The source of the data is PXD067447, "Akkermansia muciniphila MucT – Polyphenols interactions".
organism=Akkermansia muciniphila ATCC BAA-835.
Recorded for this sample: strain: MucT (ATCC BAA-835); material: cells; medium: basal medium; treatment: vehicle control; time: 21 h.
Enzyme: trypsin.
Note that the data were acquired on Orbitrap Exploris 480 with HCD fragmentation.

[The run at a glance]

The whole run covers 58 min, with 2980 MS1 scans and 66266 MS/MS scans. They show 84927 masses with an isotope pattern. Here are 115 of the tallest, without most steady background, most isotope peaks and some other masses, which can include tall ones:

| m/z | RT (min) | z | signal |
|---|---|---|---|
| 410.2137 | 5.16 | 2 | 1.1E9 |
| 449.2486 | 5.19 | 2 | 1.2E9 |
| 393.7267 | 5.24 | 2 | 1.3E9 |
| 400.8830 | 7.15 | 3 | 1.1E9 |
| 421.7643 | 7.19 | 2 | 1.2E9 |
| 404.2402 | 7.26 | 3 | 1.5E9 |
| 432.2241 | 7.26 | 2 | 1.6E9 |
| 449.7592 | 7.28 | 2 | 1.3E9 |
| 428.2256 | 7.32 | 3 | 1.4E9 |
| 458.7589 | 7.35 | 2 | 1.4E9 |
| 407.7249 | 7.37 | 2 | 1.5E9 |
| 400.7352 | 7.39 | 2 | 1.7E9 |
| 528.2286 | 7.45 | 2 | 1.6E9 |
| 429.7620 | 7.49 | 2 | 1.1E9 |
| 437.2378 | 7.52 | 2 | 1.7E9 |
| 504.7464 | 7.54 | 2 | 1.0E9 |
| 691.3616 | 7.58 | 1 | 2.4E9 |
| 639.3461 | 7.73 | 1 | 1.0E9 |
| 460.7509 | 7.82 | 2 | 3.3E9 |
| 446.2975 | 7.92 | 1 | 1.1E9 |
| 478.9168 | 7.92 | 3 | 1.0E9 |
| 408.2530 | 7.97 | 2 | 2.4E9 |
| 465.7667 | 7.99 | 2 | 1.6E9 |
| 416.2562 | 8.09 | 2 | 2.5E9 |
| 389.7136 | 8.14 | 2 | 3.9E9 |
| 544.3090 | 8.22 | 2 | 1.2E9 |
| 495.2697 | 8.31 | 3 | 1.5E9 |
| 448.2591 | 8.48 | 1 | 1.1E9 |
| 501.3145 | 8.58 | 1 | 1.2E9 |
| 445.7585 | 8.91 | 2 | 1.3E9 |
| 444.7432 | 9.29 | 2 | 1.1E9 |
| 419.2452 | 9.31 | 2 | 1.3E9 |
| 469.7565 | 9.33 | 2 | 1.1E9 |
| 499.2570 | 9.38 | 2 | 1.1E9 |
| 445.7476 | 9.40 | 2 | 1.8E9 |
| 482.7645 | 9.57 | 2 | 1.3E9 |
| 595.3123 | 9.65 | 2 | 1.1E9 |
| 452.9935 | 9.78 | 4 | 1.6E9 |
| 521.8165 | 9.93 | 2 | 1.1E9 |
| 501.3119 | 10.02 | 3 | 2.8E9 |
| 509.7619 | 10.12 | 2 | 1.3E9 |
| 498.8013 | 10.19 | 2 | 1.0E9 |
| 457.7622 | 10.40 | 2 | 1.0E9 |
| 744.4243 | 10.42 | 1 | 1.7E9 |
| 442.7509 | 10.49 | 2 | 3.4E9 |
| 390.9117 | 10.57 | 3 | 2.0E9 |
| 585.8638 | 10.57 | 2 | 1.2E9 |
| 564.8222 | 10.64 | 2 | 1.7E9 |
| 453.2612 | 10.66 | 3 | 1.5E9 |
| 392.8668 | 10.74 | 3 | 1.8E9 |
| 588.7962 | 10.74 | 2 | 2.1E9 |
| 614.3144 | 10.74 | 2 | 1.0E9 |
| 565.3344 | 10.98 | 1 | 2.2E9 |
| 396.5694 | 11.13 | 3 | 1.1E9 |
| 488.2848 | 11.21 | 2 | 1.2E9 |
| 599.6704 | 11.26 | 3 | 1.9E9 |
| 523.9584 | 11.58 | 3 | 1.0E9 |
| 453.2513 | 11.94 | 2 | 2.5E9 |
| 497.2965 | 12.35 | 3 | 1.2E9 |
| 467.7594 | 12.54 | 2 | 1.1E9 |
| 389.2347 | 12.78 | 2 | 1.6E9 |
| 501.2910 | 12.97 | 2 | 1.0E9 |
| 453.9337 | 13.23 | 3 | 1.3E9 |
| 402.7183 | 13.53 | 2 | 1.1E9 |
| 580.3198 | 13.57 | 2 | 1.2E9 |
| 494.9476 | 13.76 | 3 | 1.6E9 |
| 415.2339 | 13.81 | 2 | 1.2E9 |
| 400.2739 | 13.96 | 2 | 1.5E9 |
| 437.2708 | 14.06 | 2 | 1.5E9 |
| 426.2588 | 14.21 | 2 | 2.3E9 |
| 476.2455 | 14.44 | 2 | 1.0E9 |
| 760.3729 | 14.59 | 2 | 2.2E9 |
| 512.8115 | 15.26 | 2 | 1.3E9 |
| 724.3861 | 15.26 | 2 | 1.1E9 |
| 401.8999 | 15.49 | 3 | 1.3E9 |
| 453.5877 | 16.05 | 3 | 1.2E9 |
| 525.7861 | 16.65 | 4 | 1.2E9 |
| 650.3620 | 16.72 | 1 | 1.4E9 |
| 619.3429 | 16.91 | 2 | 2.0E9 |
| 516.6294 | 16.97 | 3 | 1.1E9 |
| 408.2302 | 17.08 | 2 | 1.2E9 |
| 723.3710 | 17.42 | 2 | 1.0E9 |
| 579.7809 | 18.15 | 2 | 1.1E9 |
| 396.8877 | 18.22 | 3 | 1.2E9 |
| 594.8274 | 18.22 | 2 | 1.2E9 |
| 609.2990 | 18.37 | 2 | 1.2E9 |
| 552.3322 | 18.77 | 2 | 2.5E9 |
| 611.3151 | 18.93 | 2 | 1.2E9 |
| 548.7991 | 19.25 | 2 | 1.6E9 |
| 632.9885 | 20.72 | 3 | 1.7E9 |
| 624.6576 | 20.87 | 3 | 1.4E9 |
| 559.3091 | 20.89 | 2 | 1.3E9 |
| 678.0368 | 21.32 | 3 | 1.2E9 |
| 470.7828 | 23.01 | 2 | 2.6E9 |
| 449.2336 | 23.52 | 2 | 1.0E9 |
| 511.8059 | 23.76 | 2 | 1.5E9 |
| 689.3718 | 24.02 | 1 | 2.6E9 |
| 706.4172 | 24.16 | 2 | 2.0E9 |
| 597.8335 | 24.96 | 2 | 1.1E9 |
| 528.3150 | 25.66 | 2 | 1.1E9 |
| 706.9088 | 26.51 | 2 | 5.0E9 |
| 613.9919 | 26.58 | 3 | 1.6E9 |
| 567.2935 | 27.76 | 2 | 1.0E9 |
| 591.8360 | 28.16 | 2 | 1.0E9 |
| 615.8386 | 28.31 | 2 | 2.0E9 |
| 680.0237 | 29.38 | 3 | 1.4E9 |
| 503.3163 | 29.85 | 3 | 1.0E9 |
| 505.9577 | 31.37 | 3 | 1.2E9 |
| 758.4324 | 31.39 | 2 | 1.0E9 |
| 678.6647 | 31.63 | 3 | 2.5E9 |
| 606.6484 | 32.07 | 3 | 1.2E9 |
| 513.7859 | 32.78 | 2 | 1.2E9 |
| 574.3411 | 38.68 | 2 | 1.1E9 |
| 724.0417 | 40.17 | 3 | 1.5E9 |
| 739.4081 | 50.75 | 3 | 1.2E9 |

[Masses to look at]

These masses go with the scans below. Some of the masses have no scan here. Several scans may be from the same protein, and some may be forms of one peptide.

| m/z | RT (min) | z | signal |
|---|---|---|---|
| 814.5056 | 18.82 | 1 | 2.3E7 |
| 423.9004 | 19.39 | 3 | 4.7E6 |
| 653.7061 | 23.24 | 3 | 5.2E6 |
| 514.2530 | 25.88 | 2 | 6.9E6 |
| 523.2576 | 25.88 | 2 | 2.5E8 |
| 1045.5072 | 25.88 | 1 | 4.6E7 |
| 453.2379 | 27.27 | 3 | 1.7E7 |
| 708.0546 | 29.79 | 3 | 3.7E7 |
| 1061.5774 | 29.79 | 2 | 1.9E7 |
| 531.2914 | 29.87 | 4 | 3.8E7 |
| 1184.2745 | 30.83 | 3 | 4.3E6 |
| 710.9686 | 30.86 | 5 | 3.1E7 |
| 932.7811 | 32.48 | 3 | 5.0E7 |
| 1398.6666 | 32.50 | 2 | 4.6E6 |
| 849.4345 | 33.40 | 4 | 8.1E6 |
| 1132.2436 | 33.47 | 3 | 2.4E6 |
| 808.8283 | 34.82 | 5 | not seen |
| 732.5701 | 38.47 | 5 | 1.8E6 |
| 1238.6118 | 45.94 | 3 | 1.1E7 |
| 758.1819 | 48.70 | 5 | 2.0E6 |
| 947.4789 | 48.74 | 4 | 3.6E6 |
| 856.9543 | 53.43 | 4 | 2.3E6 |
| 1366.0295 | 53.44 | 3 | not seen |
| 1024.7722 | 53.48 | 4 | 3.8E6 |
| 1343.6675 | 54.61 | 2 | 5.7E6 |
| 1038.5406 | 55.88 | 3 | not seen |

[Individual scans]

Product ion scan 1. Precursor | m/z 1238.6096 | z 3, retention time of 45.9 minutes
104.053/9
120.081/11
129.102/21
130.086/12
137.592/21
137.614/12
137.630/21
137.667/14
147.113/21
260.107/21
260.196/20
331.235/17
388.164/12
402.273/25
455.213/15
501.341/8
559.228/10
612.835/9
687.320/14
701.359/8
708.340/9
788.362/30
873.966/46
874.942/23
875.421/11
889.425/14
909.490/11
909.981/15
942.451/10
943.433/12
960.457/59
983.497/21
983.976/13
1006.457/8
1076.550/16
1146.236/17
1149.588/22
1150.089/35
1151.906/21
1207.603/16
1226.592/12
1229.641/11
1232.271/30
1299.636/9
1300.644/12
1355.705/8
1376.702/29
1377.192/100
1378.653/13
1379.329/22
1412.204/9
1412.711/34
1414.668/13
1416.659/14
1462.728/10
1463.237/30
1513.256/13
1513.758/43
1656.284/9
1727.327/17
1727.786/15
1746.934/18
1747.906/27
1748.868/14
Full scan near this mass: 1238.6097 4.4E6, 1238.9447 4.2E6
Ion assignments: 104.05: imm M | 120.08: imm F | 129.10: y1-H2O | 130.09: y1-NH3 | 147.11: y1 | 260.11: b2 | 260.20: y2 | 331.24: y3 | 388.16: b3 | 402.27: y4 | 501.34: y5 | 559.23: b5 | 687.32: b6 | 788.36: b7 | 873.97: y16²⁺ | 889.43: b8 | 909.49: y17²⁺ | 942.45: b9-H2O | 943.43: b9-NH3 | 960.46: b9 | 1149.59: y21²⁺ | 1150.09: y21²⁺ isotope | 1416.66: b13 | 1727.79: b32²⁺ | 1746.93: y16
ID: MQQGNKTTAP(+15.99)EVDFGEFAPATYAEWREAAVAALK
Conf.: 90%
Source protein: a variant or close relative of Methylmalonyl-CoA mutase (Amuc_1984, B2UNS9)

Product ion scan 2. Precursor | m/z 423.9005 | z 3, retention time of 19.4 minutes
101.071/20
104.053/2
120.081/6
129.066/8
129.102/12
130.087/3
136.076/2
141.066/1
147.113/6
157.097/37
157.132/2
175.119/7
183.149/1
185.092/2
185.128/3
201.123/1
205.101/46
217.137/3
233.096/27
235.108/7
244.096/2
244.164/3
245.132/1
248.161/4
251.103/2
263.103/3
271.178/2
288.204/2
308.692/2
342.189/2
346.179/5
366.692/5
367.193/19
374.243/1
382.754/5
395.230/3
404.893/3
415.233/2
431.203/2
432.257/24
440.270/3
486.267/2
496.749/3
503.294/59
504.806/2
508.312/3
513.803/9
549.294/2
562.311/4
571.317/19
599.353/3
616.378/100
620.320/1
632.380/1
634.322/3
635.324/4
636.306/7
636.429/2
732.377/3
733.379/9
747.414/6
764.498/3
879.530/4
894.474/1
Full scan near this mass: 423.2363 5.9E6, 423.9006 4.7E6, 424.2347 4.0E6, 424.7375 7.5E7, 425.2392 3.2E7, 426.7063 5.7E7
Ion assignments: 101.07: a2 | 120.08: imm F | 129.07: b2 | 129.10: y1-H2O | 130.09: y1-NH3 | 147.11: y1 | 244.10: b3 | 248.16: y2 | 374.24: y6-NH3²⁺ | 382.75: y6²⁺ | 395.23: y3 | 404.89: y10³⁺ | 440.27: y7²⁺ | 508.31: y4 | 513.80: y8²⁺ | 562.31: y9-H2O²⁺ | 571.32: y9²⁺ | 764.50: y6 | 879.53: y7
ID: GADFDKKLFTK
Conf.: 99%
Source protein: Methylmalonyl-CoA mutase (Amuc_1984, B2UNS9)
Another precursor seems to contribute: TMLAGSLR, 2+, precursor 424.74. Ions: 175.12: y1 | 233.10: b2 | 288.20: y2 | 346.18: b3 | 432.26: y4 | 503.29: y5 | 616.38: y6 | 747.41: y7

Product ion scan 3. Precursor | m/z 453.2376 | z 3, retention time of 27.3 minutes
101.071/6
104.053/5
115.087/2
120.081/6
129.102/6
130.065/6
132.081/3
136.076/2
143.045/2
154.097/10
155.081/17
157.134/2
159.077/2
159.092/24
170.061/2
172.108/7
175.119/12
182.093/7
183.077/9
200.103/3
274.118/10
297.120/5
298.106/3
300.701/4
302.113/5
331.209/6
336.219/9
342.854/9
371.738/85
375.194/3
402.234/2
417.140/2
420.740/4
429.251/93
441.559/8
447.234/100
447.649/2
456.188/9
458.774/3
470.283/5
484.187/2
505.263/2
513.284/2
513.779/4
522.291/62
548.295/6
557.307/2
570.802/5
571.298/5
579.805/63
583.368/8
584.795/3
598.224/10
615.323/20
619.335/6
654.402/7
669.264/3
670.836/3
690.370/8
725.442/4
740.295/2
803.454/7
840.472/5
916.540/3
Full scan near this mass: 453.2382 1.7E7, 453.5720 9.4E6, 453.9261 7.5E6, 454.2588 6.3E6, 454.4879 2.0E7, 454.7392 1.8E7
Ion assignments: 101.07: a1 | 159.09: imm W | 172.11: a2 | 175.12: y1 | 182.09: b2-H2O | 183.08: b2-NH3 | 200.10: b2 | 274.12: int(DW-CO) | 297.12: b3-H2O | 298.11: b3-NH3 | 300.70: y5²⁺ | 302.11: int(DW) | 331.21: y3 | 336.22: y6²⁺ | 371.74: y7²⁺ | 417.14: int(DWD) | 420.74: y8-NH3²⁺ | 429.25: y8²⁺ | 447.23: p-H2O³⁺ | 470.28: y4-NH3 | 484.19: b4-NH3 | 513.28: y9-H2O²⁺ | 513.78: y9-NH3²⁺ | 522.29: y9²⁺ | 570.80: y10-H2O²⁺ | 579.81: y10²⁺ | 583.37: y5-NH3 | 598.22: b5-H2O | 615.32: y11²⁺ | 654.40: y6-NH3 | 669.26: b6-H2O | 725.44: y7-NH3 | 740.30: b7-H2O | 840.47: y8-NH3
ID: QADWDAALRGVR
Conf.: 99%
Source protein: Methylmalonyl-CoA mutase (Amuc_1984, B2UNS9)
Another precursor seems to contribute: MQAIILAAGMGKR, 3+, precursor 453.93. Ions: 548.30: y5 | 619.34: y6 | 690.37: y7 | 803.45: y8 | 916.54: y9

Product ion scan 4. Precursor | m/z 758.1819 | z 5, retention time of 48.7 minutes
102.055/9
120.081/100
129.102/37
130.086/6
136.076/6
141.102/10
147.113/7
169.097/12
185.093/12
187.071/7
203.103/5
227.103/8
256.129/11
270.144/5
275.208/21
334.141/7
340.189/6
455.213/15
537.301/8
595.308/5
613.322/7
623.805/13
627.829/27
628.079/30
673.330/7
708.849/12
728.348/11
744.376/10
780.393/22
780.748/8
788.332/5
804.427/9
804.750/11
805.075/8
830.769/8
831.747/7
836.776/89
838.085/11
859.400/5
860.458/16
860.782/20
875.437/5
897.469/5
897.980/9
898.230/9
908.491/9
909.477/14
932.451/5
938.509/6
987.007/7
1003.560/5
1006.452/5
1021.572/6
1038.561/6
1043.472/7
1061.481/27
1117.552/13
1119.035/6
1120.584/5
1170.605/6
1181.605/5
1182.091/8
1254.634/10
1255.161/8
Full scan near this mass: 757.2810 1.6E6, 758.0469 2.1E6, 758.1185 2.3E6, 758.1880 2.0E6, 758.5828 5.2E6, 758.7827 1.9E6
Ion assignments: 102.06: imm E | 120.08: imm F | 129.10: y1-H2O | 130.09: y1-NH3 | 136.08: imm Y | 141.10: int(AP-CO) | 147.11: y1 | 169.10: int(AP) | 185.09: b2-H2O | 187.07: int(GE) | 203.10: b2 | 227.10: int(PE) | 256.13: b3-H2O | 270.14: int(TAP) | 275.21: y2 | 334.14: int(FGE) | 340.19: int(PEI) | 455.21: int(PEID) | 537.30: y4 | 595.31: b6-H2O | 613.32: b6 | 728.35: b7 | 780.39: y7 | 780.75: y21³⁺ | 804.43: y22³⁺ | 836.78: y23³⁺ | 860.46: y24³⁺ | 908.49: y8 | 909.48: y25³⁺ | 932.45: b9 | 938.51: y17²⁺ | 1003.56: y9-H2O | 1021.57: y9 | 1038.56: y19²⁺ | 1043.47: b10-H2O | 1061.48: b10 | 1119.04: b20-NH3²⁺ | 1170.61: y21²⁺ | 1254.63: y23²⁺
ID: TTAPEIDFGEFAPATYAEWREAAVAALKGADFDKK
Conf.: 99%
Source protein: Methylmalonyl-CoA mutase (Amuc_1984, B2UNS9)

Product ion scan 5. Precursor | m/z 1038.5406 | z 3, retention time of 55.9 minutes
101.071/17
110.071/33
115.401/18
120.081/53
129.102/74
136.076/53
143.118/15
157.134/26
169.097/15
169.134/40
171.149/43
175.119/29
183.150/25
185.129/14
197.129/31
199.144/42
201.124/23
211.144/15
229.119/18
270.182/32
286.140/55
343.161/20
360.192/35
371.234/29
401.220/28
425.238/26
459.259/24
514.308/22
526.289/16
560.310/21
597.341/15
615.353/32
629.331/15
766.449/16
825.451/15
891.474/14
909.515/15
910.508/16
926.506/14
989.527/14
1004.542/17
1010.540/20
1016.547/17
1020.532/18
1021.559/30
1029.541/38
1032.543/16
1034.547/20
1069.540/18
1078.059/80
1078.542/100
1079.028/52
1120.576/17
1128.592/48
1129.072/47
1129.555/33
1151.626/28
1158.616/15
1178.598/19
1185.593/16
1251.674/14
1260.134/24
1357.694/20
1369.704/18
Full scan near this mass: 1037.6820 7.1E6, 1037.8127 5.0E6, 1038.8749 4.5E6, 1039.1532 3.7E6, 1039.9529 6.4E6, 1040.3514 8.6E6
Ion assignments: 120.08: imm F | 129.10: y1-H2O | 136.08: imm Y | 201.12: a2 | 229.12: b2 | 286.14: b3 | 343.16: int(TPGS) | 360.19: int(PVY) | 459.26: int(PVYV) | 560.31: int(PVYVT) | 891.47: y9 | 1069.54: y22-NH3²⁺ | 1151.63: y11 | 1357.69: y27²⁺ | 1369.70: y13
ID: LDGLPVYVTPGSCGLGTLSMFLNTCKAAGVK picked at isotope +1
Conf.: 90%
Source protein: Methylmalonyl-CoA mutase (Amuc_1984, B2UNS9)

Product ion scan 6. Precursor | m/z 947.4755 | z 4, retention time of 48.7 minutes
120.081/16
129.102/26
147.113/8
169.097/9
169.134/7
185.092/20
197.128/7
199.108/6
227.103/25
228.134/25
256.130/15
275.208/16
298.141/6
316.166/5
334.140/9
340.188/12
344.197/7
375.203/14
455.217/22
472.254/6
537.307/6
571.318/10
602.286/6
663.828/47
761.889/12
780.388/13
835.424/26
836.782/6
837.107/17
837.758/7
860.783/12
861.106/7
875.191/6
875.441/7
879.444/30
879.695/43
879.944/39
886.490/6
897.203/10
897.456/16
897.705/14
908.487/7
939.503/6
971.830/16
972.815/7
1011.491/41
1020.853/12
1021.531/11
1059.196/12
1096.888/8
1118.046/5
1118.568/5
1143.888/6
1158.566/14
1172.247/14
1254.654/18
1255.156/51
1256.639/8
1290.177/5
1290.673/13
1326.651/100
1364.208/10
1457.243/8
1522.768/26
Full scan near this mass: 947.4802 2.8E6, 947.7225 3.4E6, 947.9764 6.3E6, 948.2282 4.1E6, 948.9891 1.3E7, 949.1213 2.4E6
The same neutral mass as scan 4, in a different charge state and at about the same time. Recurring here: that scan's y1, y2, y4, y7, y8, y23²⁺ and y23³⁺.
Ion assignments: 120.08: imm F | 129.10: y1-H2O | 147.11: y1 | 185.09: b2-H2O | 256.13: b3-H2O | 275.21: y2 | 537.31: y4 | 780.39: y7 | 836.78: y23³⁺ | 908.49: y8 | 1254.65: y23²⁺ | 1255.16: y23²⁺ isotope | 1290.18: y24²⁺ | 1290.67: y24²⁺ isotope
ID: TTAPEIDFGEFAPATYAEWREAAVAALKGADFDKK
Conf.: 60%
Source protein: Methylmalonyl-CoA mutase (Amuc_1984, B2UNS9), if the peptide is right

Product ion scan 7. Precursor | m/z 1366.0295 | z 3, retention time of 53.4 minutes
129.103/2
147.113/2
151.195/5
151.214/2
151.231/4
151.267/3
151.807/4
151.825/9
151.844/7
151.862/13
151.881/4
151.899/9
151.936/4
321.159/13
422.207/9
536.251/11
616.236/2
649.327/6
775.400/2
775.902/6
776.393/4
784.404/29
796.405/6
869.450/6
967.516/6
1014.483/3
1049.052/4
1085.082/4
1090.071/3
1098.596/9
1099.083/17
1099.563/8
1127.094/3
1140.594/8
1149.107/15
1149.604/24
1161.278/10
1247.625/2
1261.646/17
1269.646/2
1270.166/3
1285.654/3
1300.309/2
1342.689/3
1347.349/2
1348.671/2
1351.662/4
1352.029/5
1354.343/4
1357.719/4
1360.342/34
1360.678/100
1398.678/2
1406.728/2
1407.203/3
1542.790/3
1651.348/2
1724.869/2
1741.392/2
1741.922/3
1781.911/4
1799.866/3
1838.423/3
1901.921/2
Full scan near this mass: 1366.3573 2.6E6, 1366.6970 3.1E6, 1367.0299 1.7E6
Ion assignments: 129.10: y1-H2O | 147.11: y1 | 321.16: y2 | 422.21: y3 | 536.25: y4 | 616.24: b5 | 649.33: y5 | 775.40: b14-H2O²⁺ | 784.40: b14²⁺ | 796.41: y6 | 869.45: b16²⁺ | 967.52: b18²⁺ | 1014.48: y8 | 1049.05: b19²⁺ | 1090.07: b20-NH3²⁺ | 1098.60: b20²⁺ | 1140.59: b21-NH3²⁺ | 1149.11: b21²⁺ | 1149.60: b21²⁺ isotope | 1269.65: b24²⁺ | 1360.34: p-NH3³⁺ | 1360.68: p-NH3³⁺ isotope | 1799.87: y17
ID: QADWDAALRGVRLDGLPVYVTPGSCGLGTLSMFLNTC(+71.04)K
Conf.: 40%
Source protein: Methylmalonyl-CoA mutase (Amuc_1984, B2UNS9), if the peptide is right

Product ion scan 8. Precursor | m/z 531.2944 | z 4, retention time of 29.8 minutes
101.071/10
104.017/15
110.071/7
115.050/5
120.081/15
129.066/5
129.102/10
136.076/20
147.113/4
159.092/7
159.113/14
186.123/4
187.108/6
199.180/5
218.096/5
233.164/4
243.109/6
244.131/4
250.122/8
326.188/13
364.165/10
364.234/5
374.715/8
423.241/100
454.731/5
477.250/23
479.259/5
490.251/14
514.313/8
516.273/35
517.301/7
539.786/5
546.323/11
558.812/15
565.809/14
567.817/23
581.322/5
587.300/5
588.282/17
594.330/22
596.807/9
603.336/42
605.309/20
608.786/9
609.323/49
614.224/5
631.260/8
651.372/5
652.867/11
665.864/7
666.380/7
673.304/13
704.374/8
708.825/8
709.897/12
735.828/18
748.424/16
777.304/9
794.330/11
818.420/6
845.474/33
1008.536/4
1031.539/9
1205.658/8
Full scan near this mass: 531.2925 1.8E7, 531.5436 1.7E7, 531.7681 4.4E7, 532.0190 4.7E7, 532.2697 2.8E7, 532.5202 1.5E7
Ion assignments: 101.07: imm Q | 110.07: imm H | 129.10: y1-H2O | 147.11: y1 | 199.18: a2 | 250.12: y2 | 364.17: y3 | 364.23: b3 | 423.24: b7-H2O²⁺ | 477.25: y4 | 479.26: b4 | 517.30: b9²⁺ | 558.81: b10-H2O²⁺ | 567.82: b10²⁺ | 588.28: y5-NH3 | 594.33: b11-H2O²⁺ | 603.34: b11²⁺ | 605.31: y5 | 652.87: b12²⁺ | 704.37: y6 | 709.90: b13²⁺ | 818.42: y7 | 845.47: b7-H2O | 1205.66: b11
ID: LLHDLDRGLTAVNVQLNCK
Conf.: 99%
Source protein: Methylmalonyl-CoA mutase (Amuc_1984, B2UNS9)
Another precursor seems to contribute: AGAWMNYLSVGEPPHGGKPR, 4+, precursor 531.77. Ions: 129.07: b2 | 514.31: y5 | 651.37: y6 | 748.42: y7 | 794.33: b7 | 1031.54: y10

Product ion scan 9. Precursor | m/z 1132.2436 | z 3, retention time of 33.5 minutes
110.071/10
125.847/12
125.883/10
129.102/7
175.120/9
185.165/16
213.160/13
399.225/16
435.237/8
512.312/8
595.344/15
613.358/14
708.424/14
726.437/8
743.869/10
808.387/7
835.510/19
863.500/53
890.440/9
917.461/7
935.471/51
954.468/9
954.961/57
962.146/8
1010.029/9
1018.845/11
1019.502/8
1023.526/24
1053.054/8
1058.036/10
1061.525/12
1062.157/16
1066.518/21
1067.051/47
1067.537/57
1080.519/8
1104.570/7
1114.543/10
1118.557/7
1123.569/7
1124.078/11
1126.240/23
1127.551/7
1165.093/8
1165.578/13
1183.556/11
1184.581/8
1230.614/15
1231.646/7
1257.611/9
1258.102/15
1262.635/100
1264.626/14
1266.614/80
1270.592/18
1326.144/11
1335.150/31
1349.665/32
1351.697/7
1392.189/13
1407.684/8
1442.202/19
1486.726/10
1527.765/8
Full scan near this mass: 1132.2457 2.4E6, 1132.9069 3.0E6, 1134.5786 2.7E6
Ion assignments: 110.07: imm H | 175.12: y1 | 185.17: a2 | 213.16: b2 | 399.23: b4 | 435.24: y3 | 512.31: b5 | 595.34: b6-H2O | 613.36: b6 | 708.42: b7-H2O | 726.44: b7 | 743.87: y13²⁺ | 808.39: y14²⁺ | 863.50: b8 | 935.47: y8 | 1023.53: b17²⁺ | 1058.04: b18-H2O²⁺ | 1061.53: y27³⁺ | 1066.52: y9 | 1067.05: b18²⁺ | 1126.24: p-H2O³⁺ | 1165.09: b20²⁺ | 1165.58: y10 | 1230.61: b21²⁺ | 1257.61: y21-H2O²⁺ | 1258.10: y21-NH3²⁺ | 1262.64: y11 | 1266.61: y21²⁺ | 1326.14: y22-H2O²⁺ | 1335.15: y22²⁺ | 1349.67: y12 | 1442.20: y24²⁺ | 1486.73: y13
ID: LVEGITLHPIYNKWDEHSPVMPAGQFPYR
Conf.: 99%
Source protein: Methylmalonyl-CoA mutase (Amuc_1984, B2UNS9)

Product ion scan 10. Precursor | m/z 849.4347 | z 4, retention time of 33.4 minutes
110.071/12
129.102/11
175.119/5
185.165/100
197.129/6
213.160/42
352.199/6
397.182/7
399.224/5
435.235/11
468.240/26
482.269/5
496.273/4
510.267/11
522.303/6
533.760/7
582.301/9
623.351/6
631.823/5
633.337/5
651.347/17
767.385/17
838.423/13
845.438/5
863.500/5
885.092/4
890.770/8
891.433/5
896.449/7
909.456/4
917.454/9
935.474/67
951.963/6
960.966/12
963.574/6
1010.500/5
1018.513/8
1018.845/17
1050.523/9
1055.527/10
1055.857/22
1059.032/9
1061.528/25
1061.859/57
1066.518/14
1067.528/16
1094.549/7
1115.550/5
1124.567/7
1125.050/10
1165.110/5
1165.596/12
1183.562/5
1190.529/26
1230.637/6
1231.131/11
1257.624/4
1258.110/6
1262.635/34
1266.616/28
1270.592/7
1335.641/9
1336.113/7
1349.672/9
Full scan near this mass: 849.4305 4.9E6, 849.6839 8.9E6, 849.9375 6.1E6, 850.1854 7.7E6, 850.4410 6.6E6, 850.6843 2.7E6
Same neutral mass as scan 9, in a different charge state and at about the same time. Shared peaks include scan 9's y3, y8, y9, y10, y11, y12, y21²⁺ and y27³⁺.
Ion assignments: 110.07: imm H | 175.12: y1 | 185.17: a2 | 197.13: int(PV) | 213.16: b2 | 352.20: int(TLH) | 399.22: b4 | 435.24: y3 | 468.24: y8²⁺ | 533.76: y9²⁺ | 582.30: y4 | 631.82: y11²⁺ | 767.39: y6 | 838.42: y7 | 863.50: b8 | 935.47: y8 | 1018.51: y26³⁺ | 1018.85: y26³⁺ isotope | 1061.53: y27³⁺ | 1061.86: y27³⁺ isotope | 1066.52: y9 | 1067.53: y9 isotope | 1094.55: y28³⁺ | 1165.11: b20²⁺ | 1165.60: y10 | 1230.64: b21²⁺ | 1231.13: b21²⁺ isotope | 1257.62: y21-H2O²⁺ | 1258.11: y21-NH3²⁺ | 1262.64: y11 | 1266.62: y21²⁺ | 1349.67: y12
ID: LVEGITLHPIYNKWDEHSPVMPAGQFPYR
Conf.: 99%
Source protein: Methylmalonyl-CoA mutase (Amuc_1984, B2UNS9)

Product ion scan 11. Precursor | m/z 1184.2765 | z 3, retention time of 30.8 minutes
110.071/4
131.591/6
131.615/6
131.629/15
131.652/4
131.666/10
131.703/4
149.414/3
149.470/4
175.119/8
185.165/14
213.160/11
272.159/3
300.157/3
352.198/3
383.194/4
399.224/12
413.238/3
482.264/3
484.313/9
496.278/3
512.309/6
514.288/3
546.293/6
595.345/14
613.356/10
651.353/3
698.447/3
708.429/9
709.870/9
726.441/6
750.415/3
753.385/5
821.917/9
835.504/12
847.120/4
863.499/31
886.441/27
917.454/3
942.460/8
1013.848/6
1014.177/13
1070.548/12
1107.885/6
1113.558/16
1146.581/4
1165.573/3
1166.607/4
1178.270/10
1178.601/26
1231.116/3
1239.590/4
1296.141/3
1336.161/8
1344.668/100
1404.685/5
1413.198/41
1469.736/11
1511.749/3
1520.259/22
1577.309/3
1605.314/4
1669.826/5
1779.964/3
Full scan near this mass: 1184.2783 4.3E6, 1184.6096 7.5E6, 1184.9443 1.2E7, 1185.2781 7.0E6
Compared with scan 10, the neutral mass is about 156.10 Da heavier. The peaks in common include that scan's b2, b4, b8 and y1. Shifted by that mass, divided by the ion's charge: that scan's y8²⁺ to 546.29 (y9²⁺ here), y11²⁺ to 709.87 (y12²⁺ here), y21²⁺ to 1344.67 (y22²⁺ here), y26³⁺ to 1070.55 (y27³⁺ here), y27³⁺ to 1113.56 (y28³⁺ here).
Ion assignments: 110.07: imm H | 175.12: y1 | 185.17: a2 | 213.16: b2 | 272.16: int(GIT) | 300.16: int(EGI) | 352.20: int(TLH) | 399.22: b4 | 484.31: a5 | 512.31: b5 | 546.29: y9²⁺ | 595.35: b6-H2O | 613.36: b6 | 698.45: a7 | 708.43: b7-H2O | 709.87: y12²⁺ | 726.44: b7 | 753.39: y13²⁺ | 821.92: y14²⁺ | 835.50: a8 | 863.50: b8 | 886.44: y15²⁺ | 1070.55: y27³⁺ | 1113.56: y28³⁺ | 1146.58: y29³⁺ | 1178.27: p-H2O³⁺ | 1178.60: p-NH3³⁺ | 1239.59: y20²⁺ | 1296.14: y21²⁺ | 1336.16: y22-NH3²⁺ | 1344.67: y22²⁺ | 1404.69: y23-NH3²⁺ | 1413.20: y23²⁺ | 1469.74: y24²⁺ | 1511.75: y25-NH3²⁺ | 1520.26: y25²⁺ | 1605.31: y27²⁺ | 1669.83: y28²⁺
ID: LVEGITLHPIYNKWDEHSPVMPAGQFPYRR
Conf.: 95%
Source protein: Methylmalonyl-CoA mutase (Amuc_1984, B2UNS9)

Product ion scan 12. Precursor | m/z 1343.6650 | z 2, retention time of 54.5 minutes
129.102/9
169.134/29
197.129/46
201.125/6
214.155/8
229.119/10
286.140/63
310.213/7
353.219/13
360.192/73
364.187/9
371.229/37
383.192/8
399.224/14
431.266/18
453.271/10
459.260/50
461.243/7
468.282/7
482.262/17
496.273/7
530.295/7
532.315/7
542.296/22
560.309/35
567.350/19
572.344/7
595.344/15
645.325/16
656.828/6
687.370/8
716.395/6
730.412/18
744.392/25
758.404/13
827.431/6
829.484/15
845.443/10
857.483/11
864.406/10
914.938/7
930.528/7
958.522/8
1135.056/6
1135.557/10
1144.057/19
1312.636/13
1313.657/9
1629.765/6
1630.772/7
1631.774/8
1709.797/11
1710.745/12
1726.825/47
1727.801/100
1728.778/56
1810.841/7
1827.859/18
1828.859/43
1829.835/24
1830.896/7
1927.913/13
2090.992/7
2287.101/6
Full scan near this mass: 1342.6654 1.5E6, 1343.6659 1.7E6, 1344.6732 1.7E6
Ion assignments: 129.10: y1-H2O | 201.13: a2 | 229.12: b2 | 286.14: b3 | 310.21: int(LPV) | 360.19: int(PVY) | 364.19: int(YVT) | 371.23: a4 | 383.19: int(DGLP) | 399.22: b4 | 459.26: int(PVYV) | 468.28: a5 | 496.27: b5 | 560.31: int(PVYVT) | 567.35: a6 | 595.34: b6 | 730.41: a7 | 758.40: b7 | 829.48: a8 | 857.48: b8 | 930.53: a9 | 958.52: b9 | 1135.56: y22-H2O²⁺ | 1631.77: y16 | 1728.78: y17 | 1829.84: y18 | 1830.90: b19 | 2090.99: b21-H2O
ID: LDGLPVYVTPGSCGLGTLSMFLNTCK
Conf.: 90%
Source protein: Methylmalonyl-CoA mutase (Amuc_1984, B2UNS9)

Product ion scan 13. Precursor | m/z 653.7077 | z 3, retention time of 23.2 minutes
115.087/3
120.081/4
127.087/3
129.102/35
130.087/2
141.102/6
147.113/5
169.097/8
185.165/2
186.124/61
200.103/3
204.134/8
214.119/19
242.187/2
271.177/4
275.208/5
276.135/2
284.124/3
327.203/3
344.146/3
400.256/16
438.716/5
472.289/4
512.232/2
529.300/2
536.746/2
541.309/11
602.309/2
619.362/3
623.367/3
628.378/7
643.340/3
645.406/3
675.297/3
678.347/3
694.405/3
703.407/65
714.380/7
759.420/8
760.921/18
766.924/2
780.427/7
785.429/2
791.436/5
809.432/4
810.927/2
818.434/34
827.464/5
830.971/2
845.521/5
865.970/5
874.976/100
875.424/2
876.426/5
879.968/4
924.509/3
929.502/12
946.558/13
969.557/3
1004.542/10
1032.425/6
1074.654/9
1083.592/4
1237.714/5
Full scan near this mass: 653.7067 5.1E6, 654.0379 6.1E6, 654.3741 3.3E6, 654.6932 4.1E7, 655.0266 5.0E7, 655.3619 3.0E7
Ion assignments: 115.09: a2 | 129.10: y1-H2O | 130.09: y1-NH3 | 147.11: y1 | 186.12: y2-H2O | 200.10: b3 | 204.13: y2 | 400.26: y4 | 623.37: y12²⁺ | 678.35: y6 | 714.38: b8 | 766.92: y15²⁺ | 780.43: b16²⁺ | 791.44: y7 | 827.46: b9 | 830.97: y16²⁺ | 929.50: y9-H2O | 1004.54: y10
ID: AAGVKTADLKGGVLYDPVGK
Conf.: 90%
Source protein: Methylmalonyl-CoA mutase (Amuc_1984, B2UNS9)
Another precursor seems to contribute: NVIDDPAYKTTVEQLKK, 3+, precursor 654.69. Ions: 214.12: b2 | 275.21: y2 | 327.20: b3 | 946.56: y8 | 1074.65: y9 | 1237.71: y10

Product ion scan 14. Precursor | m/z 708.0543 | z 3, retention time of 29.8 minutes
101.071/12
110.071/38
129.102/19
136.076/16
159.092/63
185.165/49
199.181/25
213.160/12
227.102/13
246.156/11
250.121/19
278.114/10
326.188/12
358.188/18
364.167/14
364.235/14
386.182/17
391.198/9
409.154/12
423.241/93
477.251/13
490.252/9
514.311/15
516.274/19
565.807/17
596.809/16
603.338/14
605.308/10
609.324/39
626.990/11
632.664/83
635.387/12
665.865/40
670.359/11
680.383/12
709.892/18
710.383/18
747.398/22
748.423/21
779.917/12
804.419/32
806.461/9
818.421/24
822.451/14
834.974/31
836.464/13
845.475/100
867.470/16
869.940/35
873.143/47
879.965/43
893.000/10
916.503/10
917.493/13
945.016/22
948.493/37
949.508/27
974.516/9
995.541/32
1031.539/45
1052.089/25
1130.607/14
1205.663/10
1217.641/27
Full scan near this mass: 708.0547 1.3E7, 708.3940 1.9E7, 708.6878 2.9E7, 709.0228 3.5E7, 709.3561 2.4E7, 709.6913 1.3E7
The same neutral mass as scan 8, in a different charge state and at about the same time. The peaks in common include scan 8's b11, b11²⁺, b13²⁺, y2, y3, y4, y5 and y7.
Ion assignments: 101.07: imm Q | 110.07: imm H | 129.10: y1-H2O | 199.18: a2 | 250.12: y2 | 364.17: y3 | 364.24: b3 | 423.24: b7-H2O²⁺ | 477.25: y4 | 603.34: b11²⁺ | 605.31: y5 | 632.66: y17³⁺ | 670.36: y18³⁺ | 709.89: b13²⁺ | 818.42: y7 | 822.45: y15²⁺ | 845.48: b7-H2O | 879.97: y16²⁺ | 917.49: y8 | 948.49: y17²⁺ | 1205.66: b11
ID: LLHDLDRGLTAVNVQLNCK
Conf.: 99%
Source protein: Methylmalonyl-CoA mutase (Amuc_1984, B2UNS9)
Another precursor seems to contribute: AGAWMNYLSVGEPPHGGKPR, 3+, precursor 708.69. Ions: 386.18: b4 | 514.31: y5 | 748.42: y7 | 974.52: y9 | 1031.54: y10 | 1130.61: y11 | 1217.64: y12

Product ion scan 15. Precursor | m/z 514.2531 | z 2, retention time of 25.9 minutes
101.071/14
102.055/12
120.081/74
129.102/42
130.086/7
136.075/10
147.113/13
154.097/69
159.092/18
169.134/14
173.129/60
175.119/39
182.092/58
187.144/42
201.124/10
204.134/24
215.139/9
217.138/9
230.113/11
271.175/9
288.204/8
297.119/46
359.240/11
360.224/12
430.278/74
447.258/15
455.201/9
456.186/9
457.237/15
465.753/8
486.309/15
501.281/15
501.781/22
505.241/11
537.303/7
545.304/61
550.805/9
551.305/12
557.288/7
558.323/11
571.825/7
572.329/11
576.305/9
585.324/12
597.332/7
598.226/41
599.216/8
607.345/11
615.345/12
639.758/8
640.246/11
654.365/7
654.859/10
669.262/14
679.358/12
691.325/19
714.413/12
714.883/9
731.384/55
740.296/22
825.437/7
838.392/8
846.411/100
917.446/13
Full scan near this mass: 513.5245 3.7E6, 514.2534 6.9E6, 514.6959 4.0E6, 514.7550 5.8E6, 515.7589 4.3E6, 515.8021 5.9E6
Ion assignments: none
ID: no peptide assigned

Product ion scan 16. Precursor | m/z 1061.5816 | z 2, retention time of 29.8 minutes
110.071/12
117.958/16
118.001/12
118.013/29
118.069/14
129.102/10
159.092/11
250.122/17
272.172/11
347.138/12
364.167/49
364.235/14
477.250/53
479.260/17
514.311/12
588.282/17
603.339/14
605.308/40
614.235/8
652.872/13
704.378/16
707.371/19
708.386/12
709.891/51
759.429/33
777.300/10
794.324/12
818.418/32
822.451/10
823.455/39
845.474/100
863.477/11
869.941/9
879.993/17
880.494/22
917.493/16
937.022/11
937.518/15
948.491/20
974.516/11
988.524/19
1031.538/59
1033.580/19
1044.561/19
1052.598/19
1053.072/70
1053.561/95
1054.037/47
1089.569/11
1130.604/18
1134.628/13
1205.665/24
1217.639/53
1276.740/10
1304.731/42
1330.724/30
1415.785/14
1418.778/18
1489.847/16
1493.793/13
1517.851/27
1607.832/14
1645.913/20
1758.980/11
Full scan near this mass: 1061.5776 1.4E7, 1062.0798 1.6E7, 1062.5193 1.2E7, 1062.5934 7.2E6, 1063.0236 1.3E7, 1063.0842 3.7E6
Same neutral mass as scan 8, at another charge and at about the same time. Shared peaks include that scan's b12²⁺, b13²⁺, y2, y3, y4, y5, y6 and y7.
Ion assignments: 110.07: imm H | 129.10: y1-H2O | 250.12: y2 | 347.14: y3-NH3 | 364.17: y3 | 364.24: b3 | 477.25: y4 | 479.26: b4 | 588.28: y5-NH3 | 603.34: b11²⁺ | 605.31: y5 | 652.87: b12²⁺ | 704.38: y6 | 707.37: b6 | 708.39: y13²⁺ | 709.89: b13²⁺ | 759.43: b14²⁺ | 818.42: y7 | 822.45: y15²⁺ | 823.46: b15²⁺ | 845.47: b7-H2O | 863.48: b7 | 879.99: b16²⁺ | 880.49: b16²⁺ isotope | 917.49: y8 | 937.02: b17²⁺ | 937.52: b17²⁺ isotope | 948.49: y17²⁺ | 988.52: y9 | 1033.58: b9 | 1053.07: p-NH3²⁺ | 1089.57: y10 | 1134.63: b10 | 1205.67: b11 | 1276.74: a12 | 1304.73: b12 | 1415.79: y13 | 1418.78: b13 | 1489.85: a14 | 1517.85: b14 | 1645.91: b15 | 1758.98: b16
ID: LLHDLDRGLTAVNVQLNCK
Conf.: 99%
Source protein: Methylmalonyl-CoA mutase (Amuc_1984, B2UNS9)
Another precursor seems to contribute: AGAWMNYLSVGEPPHGGKPR, 2+, precursor 1062.53. Ions: 272.17: y2 | 514.31: y5 | 794.32: b7 | 974.52: y9 | 1031.54: y10 | 1130.60: y11 | 1217.64: y12 | 1330.72: y13 | 1493.79: y14 | 1607.83: y15

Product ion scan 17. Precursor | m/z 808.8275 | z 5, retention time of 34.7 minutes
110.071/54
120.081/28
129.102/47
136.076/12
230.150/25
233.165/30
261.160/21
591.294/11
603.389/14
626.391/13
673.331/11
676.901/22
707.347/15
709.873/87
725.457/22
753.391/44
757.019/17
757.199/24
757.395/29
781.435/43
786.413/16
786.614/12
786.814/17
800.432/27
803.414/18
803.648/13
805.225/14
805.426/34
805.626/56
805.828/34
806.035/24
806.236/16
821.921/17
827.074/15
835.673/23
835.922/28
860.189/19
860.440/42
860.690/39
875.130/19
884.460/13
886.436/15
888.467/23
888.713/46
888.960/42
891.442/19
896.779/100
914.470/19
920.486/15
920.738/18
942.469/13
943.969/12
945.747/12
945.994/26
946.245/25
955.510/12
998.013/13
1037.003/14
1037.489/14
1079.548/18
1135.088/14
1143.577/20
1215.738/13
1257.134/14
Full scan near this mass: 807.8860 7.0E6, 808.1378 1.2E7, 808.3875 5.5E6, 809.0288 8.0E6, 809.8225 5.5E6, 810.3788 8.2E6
Compared with scan 11, the neutral mass is about 489.29 Da heavier. Shared peaks include scan 11's y12²⁺, y13²⁺, y14²⁺ and y15²⁺. Shifted by that mass: that scan's b7 to 1215.74 (b11 here).
Ion assignments: 110.07: imm H | 120.08: imm F | 136.08: imm Y | 233.17: a2 | 261.16: b2 | 591.29: y15³⁺ | 603.39: b5 | 676.90: b12²⁺ | 709.87: y12²⁺ | 753.39: y13²⁺ | 805.23: p-H2O⁵⁺ | 805.43: p-NH3⁵⁺ | 805.63: p-NH3⁵⁺ isotope | 805.83: p-NH3⁵⁺ 2nd isotope | 806.04: p-NH3⁵⁺ 3rd isotope | 821.92: y14²⁺ | 886.44: y15²⁺ | 896.78: y22³⁺ | 942.47: y23³⁺ | 943.97: y16²⁺ | 1037.00: y17²⁺ | 1215.74: b11
ID: LFTKLVEGITLHPIYNKWDEHSPVMPAGQFPYRR
Conf.: 90%
Source protein: Methylmalonyl-CoA mutase (Amuc_1984, B2UNS9)

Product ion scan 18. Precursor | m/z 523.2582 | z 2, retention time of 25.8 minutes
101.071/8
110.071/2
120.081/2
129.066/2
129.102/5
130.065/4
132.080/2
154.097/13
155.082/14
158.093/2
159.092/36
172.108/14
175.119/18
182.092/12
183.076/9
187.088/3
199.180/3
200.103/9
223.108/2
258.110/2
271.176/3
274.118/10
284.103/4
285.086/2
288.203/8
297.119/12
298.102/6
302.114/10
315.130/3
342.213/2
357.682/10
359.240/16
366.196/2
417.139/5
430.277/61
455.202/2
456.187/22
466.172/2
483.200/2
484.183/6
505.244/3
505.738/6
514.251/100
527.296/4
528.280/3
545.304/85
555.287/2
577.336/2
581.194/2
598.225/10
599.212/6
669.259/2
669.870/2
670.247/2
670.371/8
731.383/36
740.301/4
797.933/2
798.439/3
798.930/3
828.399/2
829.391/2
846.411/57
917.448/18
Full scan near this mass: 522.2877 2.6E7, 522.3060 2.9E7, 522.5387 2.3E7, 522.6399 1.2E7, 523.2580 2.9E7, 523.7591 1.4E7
Against scan 3, the neutral mass is about 312.19 Da lighter. The peaks in common include that scan's b2 and y1. Shifted by that mass, divided by the ion's charge: that scan's y9²⁺ to 366.20 (y6²⁺ here).
Ion assignments: 101.07: a1 | 158.09: y1-NH3 | 159.09: imm W | 172.11: a2 | 175.12: y1 | 182.09: b2-H2O | 183.08: b2-NH3 | 200.10: b2 | 258.11: int(DAA) | 271.18: y2-NH3 | 274.12: int(DW-CO) | 288.20: y2 | 297.12: b3-H2O | 298.10: b3-NH3 | 302.11: int(DW) | 315.13: b3 | 342.21: y3-NH3 | 357.68: y6-NH3²⁺ | 359.24: y3 | 366.20: y6²⁺ | 417.14: int(DWD) | 430.28: y4 | 483.20: b4-H2O | 484.18: b4-NH3 | 514.25: p-H2O²⁺ | 527.30: y5-H2O | 528.28: y5-NH3 | 545.30: y5 | 598.23: b5-H2O | 599.21: b5-NH3 | 669.26: b6-H2O | 670.25: b6-NH3 | 731.38: y6 | 740.30: b7-H2O | 828.40: y7-H2O | 829.39: y7-NH3 | 846.41: y7 | 917.45: y8
ID: QADWDAALR
Conf.: 99%
Source protein: Methylmalonyl-CoA mutase (Amuc_1984, B2UNS9)

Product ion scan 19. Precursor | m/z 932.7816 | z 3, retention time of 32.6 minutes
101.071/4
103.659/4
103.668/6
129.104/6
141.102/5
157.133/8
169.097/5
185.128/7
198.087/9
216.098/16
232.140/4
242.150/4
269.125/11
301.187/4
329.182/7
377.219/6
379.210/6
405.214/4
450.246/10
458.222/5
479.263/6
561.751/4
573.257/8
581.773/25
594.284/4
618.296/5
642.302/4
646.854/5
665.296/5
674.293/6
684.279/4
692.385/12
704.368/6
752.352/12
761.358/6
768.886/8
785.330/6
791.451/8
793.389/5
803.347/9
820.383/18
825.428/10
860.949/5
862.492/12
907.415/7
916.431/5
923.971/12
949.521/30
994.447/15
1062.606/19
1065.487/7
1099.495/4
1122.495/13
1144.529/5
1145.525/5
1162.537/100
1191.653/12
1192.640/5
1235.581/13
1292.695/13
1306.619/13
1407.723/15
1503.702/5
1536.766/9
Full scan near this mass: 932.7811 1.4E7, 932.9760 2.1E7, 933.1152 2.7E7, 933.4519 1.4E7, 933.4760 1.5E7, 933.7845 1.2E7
Ion assignments: 101.07: imm Q | 129.10: y1-H2O | 141.10: int(PA-CO) | 157.13: a2 | 169.10: int(PA) | 185.13: b2 | 242.15: b3 | 377.22: a4 | 405.21: b4 | 479.26: y4 | 561.75: b10²⁺ | 573.26: y11-NH3²⁺ | 581.77: y11²⁺ | 594.28: y5 | 618.30: b11²⁺ | 665.30: b6 | 752.35: b14-H2O²⁺ | 761.36: b14²⁺ | 793.39: b7 | 820.38: y7 | 907.42: y8 | 994.45: y9 | 1065.49: y10 | 1122.50: b10 | 1144.53: y11-H2O | 1145.53: y11-H2O isotope | 1162.54: y11 | 1235.58: b11 | 1306.62: b12 | 1503.70: b14-H2O
ID: ALGYMEKPCEIAQSIPASSPEDFNAK
Conf.: 99%
Source protein: Methylmalonyl-CoA mutase (Amuc_1984, B2UNS9)
Another precursor seems to contribute: SGALEDTELSAVNKAFGR, 2+, precursor 932.98. Ions: 216.10: b3 | 232.14: y2 | 329.18: b4 | 379.21: y3 | 450.25: y4 | 458.22: b5 | 692.39: y6 | 791.45: y7 | 803.35: b8 | 862.49: y8 | 916.43: b9 | 949.52: y9 | 1062.61: y10 | 1191.65: y11 | 1292.70: y12 | 1407.72: y13 | 1536.77: y14

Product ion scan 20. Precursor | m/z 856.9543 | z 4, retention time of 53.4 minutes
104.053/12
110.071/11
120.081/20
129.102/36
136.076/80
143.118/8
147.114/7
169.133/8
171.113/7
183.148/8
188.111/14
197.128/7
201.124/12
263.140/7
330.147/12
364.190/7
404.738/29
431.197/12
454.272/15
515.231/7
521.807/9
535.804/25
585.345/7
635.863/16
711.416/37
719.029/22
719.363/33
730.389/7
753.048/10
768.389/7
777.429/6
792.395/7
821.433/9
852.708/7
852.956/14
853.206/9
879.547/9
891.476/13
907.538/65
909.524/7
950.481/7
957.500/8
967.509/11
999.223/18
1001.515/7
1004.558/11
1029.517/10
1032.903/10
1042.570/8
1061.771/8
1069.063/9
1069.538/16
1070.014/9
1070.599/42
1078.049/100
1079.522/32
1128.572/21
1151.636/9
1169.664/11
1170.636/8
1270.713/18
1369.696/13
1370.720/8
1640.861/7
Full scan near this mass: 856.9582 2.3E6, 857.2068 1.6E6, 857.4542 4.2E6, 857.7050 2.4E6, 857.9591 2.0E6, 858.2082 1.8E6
Ion assignments: 104.05: imm M | 120.08: imm F | 129.10: a2 | 136.08: imm Y | 143.12: int(GL-CO) | 147.11: y1 | 169.13: int(PV-CO) | 171.11: int(GL) | 197.13: int(PV) | 201.12: int(VT) | 263.14: int(VY) | 364.19: int(YVT) | 404.74: b8²⁺ | 454.27: b9²⁺ | 515.23: int(PGSCGL) | 535.80: b10²⁺ | 585.35: b11²⁺ | 635.86: b12²⁺ | 711.42: b7 | 719.03: y22³⁺ | 719.36: y22³⁺ isotope | 777.43: y8 | 852.71: p-NH3⁴⁺ | 852.96: p-NH3⁴⁺ isotope | 853.21: p-NH3⁴⁺ 2nd isotope | 879.55: a9 | 891.48: y9 | 907.54: b9 | 957.50: y19²⁺ | 1004.56: y10 | 1029.52: y21²⁺ | 1069.54: y22-NH3²⁺ | 1070.60: b10 | 1078.05: y22²⁺ | 1128.57: y23²⁺ | 1151.64: y11 | 1169.66: b11 | 1270.71: b12 | 1369.70: y13 | 1640.86: y16
ID: GVRLDGLPVYVTPGSCGLGTLSMFLNTCKAAGVK
Conf.: 90%
Source protein: Methylmalonyl-CoA mutase (Amuc_1984, B2UNS9)

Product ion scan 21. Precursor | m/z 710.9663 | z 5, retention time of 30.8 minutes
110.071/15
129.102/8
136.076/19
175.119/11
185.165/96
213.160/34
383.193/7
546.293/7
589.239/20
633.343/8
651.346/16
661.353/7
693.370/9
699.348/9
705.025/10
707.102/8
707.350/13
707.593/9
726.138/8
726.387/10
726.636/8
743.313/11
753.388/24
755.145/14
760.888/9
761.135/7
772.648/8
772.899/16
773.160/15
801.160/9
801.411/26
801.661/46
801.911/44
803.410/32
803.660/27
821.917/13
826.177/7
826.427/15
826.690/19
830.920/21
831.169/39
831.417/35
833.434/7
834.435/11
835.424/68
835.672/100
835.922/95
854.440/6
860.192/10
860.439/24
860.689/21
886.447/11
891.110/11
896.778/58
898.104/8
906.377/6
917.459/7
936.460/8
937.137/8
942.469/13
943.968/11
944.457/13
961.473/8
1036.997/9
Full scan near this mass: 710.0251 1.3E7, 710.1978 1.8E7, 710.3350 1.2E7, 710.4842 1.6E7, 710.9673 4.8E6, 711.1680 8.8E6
The same neutral mass as scan 11, at another charge and at about the same time. The peaks in common include that scan's b2, y1, y9²⁺, y13²⁺, y14²⁺ and y15²⁺.
Ion assignments: 110.07: imm H | 136.08: imm Y | 175.12: y1 | 185.17: a2 | 213.16: b2 | 546.29: y9²⁺ | 661.35: y11²⁺ | 753.39: y13²⁺ | 821.92: y14²⁺ | 886.45: y15²⁺ | 896.78: y22³⁺ | 942.47: y23³⁺ | 943.97: y16²⁺ | 1037.00: y17²⁺
ID: LVEGITLHPIYNKWDEHSPVMPAGQFPYRR
Conf.: 80%
Not ruled out: LVEGITLHPIYNKWDEHAPVM(+15.99)PAGQFPYRR, probability 10%
Source protein: Methylmalonyl-CoA mutase (Amuc_1984, B2UNS9), if the peptide is right

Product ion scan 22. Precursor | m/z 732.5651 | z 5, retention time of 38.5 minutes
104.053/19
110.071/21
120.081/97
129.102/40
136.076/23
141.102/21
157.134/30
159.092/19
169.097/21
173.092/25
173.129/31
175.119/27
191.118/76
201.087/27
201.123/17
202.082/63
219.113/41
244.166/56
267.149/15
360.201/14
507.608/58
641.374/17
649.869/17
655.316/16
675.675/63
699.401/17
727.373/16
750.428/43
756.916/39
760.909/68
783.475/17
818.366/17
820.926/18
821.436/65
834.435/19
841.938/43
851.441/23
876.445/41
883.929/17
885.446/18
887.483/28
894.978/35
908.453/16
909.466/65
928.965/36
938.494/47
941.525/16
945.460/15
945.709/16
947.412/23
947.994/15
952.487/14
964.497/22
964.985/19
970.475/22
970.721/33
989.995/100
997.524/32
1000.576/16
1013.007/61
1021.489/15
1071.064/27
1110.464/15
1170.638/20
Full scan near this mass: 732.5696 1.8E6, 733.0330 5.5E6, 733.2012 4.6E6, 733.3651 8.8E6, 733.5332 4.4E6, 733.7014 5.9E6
Ion assignments: 104.05: imm M | 110.07: imm H | 120.08: imm F | 136.08: imm Y | 157.13: a2 | 175.12: y1 | 219.11: y5³⁺ | 655.32: y5 | 675.68: y18³⁺ | 841.94: y14²⁺ | 876.45: y15-H2O²⁺ | 885.45: y15²⁺ | 928.97: y16²⁺ | 945.46: b18²⁺ | 1013.01: y18²⁺
ID: ALGYMEKPCEIAQSIPASSPEDFNAKLLHDLDR
Conf.: 60%
Source protein: Methylmalonyl-CoA mutase (Amuc_1984, B2UNS9), if the peptide is right

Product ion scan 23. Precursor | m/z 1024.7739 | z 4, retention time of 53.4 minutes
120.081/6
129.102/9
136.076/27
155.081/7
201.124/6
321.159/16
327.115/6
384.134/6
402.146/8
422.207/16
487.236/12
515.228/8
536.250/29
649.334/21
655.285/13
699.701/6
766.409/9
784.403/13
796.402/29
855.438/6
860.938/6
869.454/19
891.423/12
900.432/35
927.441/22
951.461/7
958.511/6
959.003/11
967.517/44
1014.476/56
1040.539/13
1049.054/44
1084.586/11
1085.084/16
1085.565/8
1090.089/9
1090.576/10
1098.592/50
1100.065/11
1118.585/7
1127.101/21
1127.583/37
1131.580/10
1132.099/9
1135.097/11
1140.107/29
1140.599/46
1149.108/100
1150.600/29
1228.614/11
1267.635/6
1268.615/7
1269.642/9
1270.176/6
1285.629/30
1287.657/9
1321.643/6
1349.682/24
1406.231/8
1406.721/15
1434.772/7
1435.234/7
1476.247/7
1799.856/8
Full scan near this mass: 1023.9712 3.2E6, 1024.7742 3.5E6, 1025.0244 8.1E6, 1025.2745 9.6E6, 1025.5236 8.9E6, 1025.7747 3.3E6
Ion assignments: 120.08: imm F | 129.10: y1-H2O | 136.08: imm Y | 155.08: int(PG) | 201.12: int(VT) | 321.16: y2 | 402.15: int(PGSCG) | 422.21: y3 | 515.23: int(PGSCGL) | 536.25: y4 | 649.33: y5 | 699.70: b19³⁺ | 766.41: b21³⁺ | 784.40: b14²⁺ | 796.40: y6 | 860.94: b16-NH3²⁺ | 869.45: b16²⁺ | 891.42: y17-H2O²⁺ | 900.43: y17²⁺ | 927.44: y7 | 958.51: b18-H2O²⁺ | 959.00: b18-NH3²⁺ | 967.52: b18²⁺ | 1014.48: y8 | 1040.54: b19-NH3²⁺ | 1049.05: b19²⁺ | 1098.59: b20²⁺ | 1140.11: b21-H2O²⁺ | 1140.60: b21-NH3²⁺ | 1149.11: b21²⁺ | 1228.61: y10 | 1267.64: y11-H2O | 1268.62: y11-NH3 | 1285.63: y11 | 1349.68: b26²⁺ | 1406.23: b27²⁺ | 1406.72: b27²⁺ isotope | 1434.77: b13-H2O | 1476.25: b29-H2O²⁺ | 1799.86: y17
ID: QADWDAALRGVRLDGLPVYVTPGSCGLGTLSMFLNTC(+71.04)K
Conf.: 40%
Source protein: Methylmalonyl-CoA mutase (Amuc_1984, B2UNS9), if the peptide is right

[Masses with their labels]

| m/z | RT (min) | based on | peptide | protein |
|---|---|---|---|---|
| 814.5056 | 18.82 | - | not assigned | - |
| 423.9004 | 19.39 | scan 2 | GADFDKKLFTK | Methylmalonyl-CoA mutase (B2UNS9) |
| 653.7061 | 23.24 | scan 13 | AAGVKTADLKGGVLYDPVGK | Methylmalonyl-CoA mutase (B2UNS9) |
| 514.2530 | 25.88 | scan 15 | not assigned | - |
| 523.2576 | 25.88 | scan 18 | QADWDAALR | Methylmalonyl-CoA mutase (B2UNS9) |
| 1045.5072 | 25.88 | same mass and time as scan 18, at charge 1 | QADWDAALR | Methylmalonyl-CoA mutase (B2UNS9) |
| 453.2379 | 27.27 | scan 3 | QADWDAALRGVR | Methylmalonyl-CoA mutase (B2UNS9) |
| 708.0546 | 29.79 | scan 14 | LLHDLDRGLTAVNVQLNCK | Methylmalonyl-CoA mutase (B2UNS9) |
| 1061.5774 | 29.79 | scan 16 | LLHDLDRGLTAVNVQLNCK | Methylmalonyl-CoA mutase (B2UNS9) |
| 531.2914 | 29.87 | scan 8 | LLHDLDRGLTAVNVQLNCK | Methylmalonyl-CoA mutase (B2UNS9) |
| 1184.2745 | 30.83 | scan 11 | LVEGITLHPIYNKWDEHSPVMPAGQFPYRR | Methylmalonyl-CoA mutase (B2UNS9) |
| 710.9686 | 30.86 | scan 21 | LVEGITLHPIYNKWDEHSPVMPAGQFPYRR (uncertain) | Methylmalonyl-CoA mutase (B2UNS9), if the peptide is right |
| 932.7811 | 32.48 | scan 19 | ALGYMEKPCEIAQSIPASSPEDFNAK | Methylmalonyl-CoA mutase (B2UNS9) |
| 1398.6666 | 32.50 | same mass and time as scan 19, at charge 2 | ALGYMEKPCEIAQSIPASSPEDFNAK | Methylmalonyl-CoA mutase (B2UNS9) |
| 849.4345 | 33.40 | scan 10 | LVEGITLHPIYNKWDEHSPVMPAGQFPYR | Methylmalonyl-CoA mutase (B2UNS9) |
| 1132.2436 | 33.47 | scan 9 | LVEGITLHPIYNKWDEHSPVMPAGQFPYR | Methylmalonyl-CoA mutase (B2UNS9) |
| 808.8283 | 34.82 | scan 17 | LFTKLVEGITLHPIYNKWDEHSPVMPAGQFPYRR | Methylmalonyl-CoA mutase (B2UNS9) |
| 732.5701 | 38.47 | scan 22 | ALGYMEKPCEIAQSIPASSPEDFNAKLLHDLDR (uncertain) | Methylmalonyl-CoA mutase (B2UNS9), if the peptide is right |
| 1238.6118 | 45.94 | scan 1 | MQQGNKTTAP(+15.99)EVDFGEFAPATYAEWREAAVAALK | a variant or close relative of Methylmalonyl-CoA mutase (B2UNS9) |
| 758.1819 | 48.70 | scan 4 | TTAPEIDFGEFAPATYAEWREAAVAALKGADFDKK | Methylmalonyl-CoA mutase (B2UNS9) |
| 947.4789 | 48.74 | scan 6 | TTAPEIDFGEFAPATYAEWREAAVAALKGADFDKK (uncertain) | Methylmalonyl-CoA mutase (B2UNS9), if the peptide is right |
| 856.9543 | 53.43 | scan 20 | GVRLDGLPVYVTPGSCGLGTLSMFLNTCKAAGVK | Methylmalonyl-CoA mutase (B2UNS9) |
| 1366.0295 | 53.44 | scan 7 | QADWDAALRGVRLDGLPVYVTPGSCGLGTLSMFLNTC(+71.04)K (only a guess) | Methylmalonyl-CoA mutase (B2UNS9), if the peptide is right |
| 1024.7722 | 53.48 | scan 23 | QADWDAALRGVRLDGLPVYVTPGSCGLGTLSMFLNTC(+71.04)K (only a guess) | Methylmalonyl-CoA mutase (B2UNS9), if the peptide is right |
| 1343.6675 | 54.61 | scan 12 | LDGLPVYVTPGSCGLGTLSMFLNTCK | Methylmalonyl-CoA mutase (B2UNS9) |
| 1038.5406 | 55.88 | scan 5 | LDGLPVYVTPGSCGLGTLSMFLNTCKAAGVK picked at isotope +1 | Methylmalonyl-CoA mutase (B2UNS9) |

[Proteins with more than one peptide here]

- Scans 1, 2, 3, 4, 5, 8, 9, 10, 11, 12, 13, 14, 16, 17, 18, 19 and 20: 14 peptides of Methylmalonyl-CoA mutase (Amuc_1984, B2UNS9) or of its close relatives. Scans 6, 7, 21, 22 and 23 may belong here too.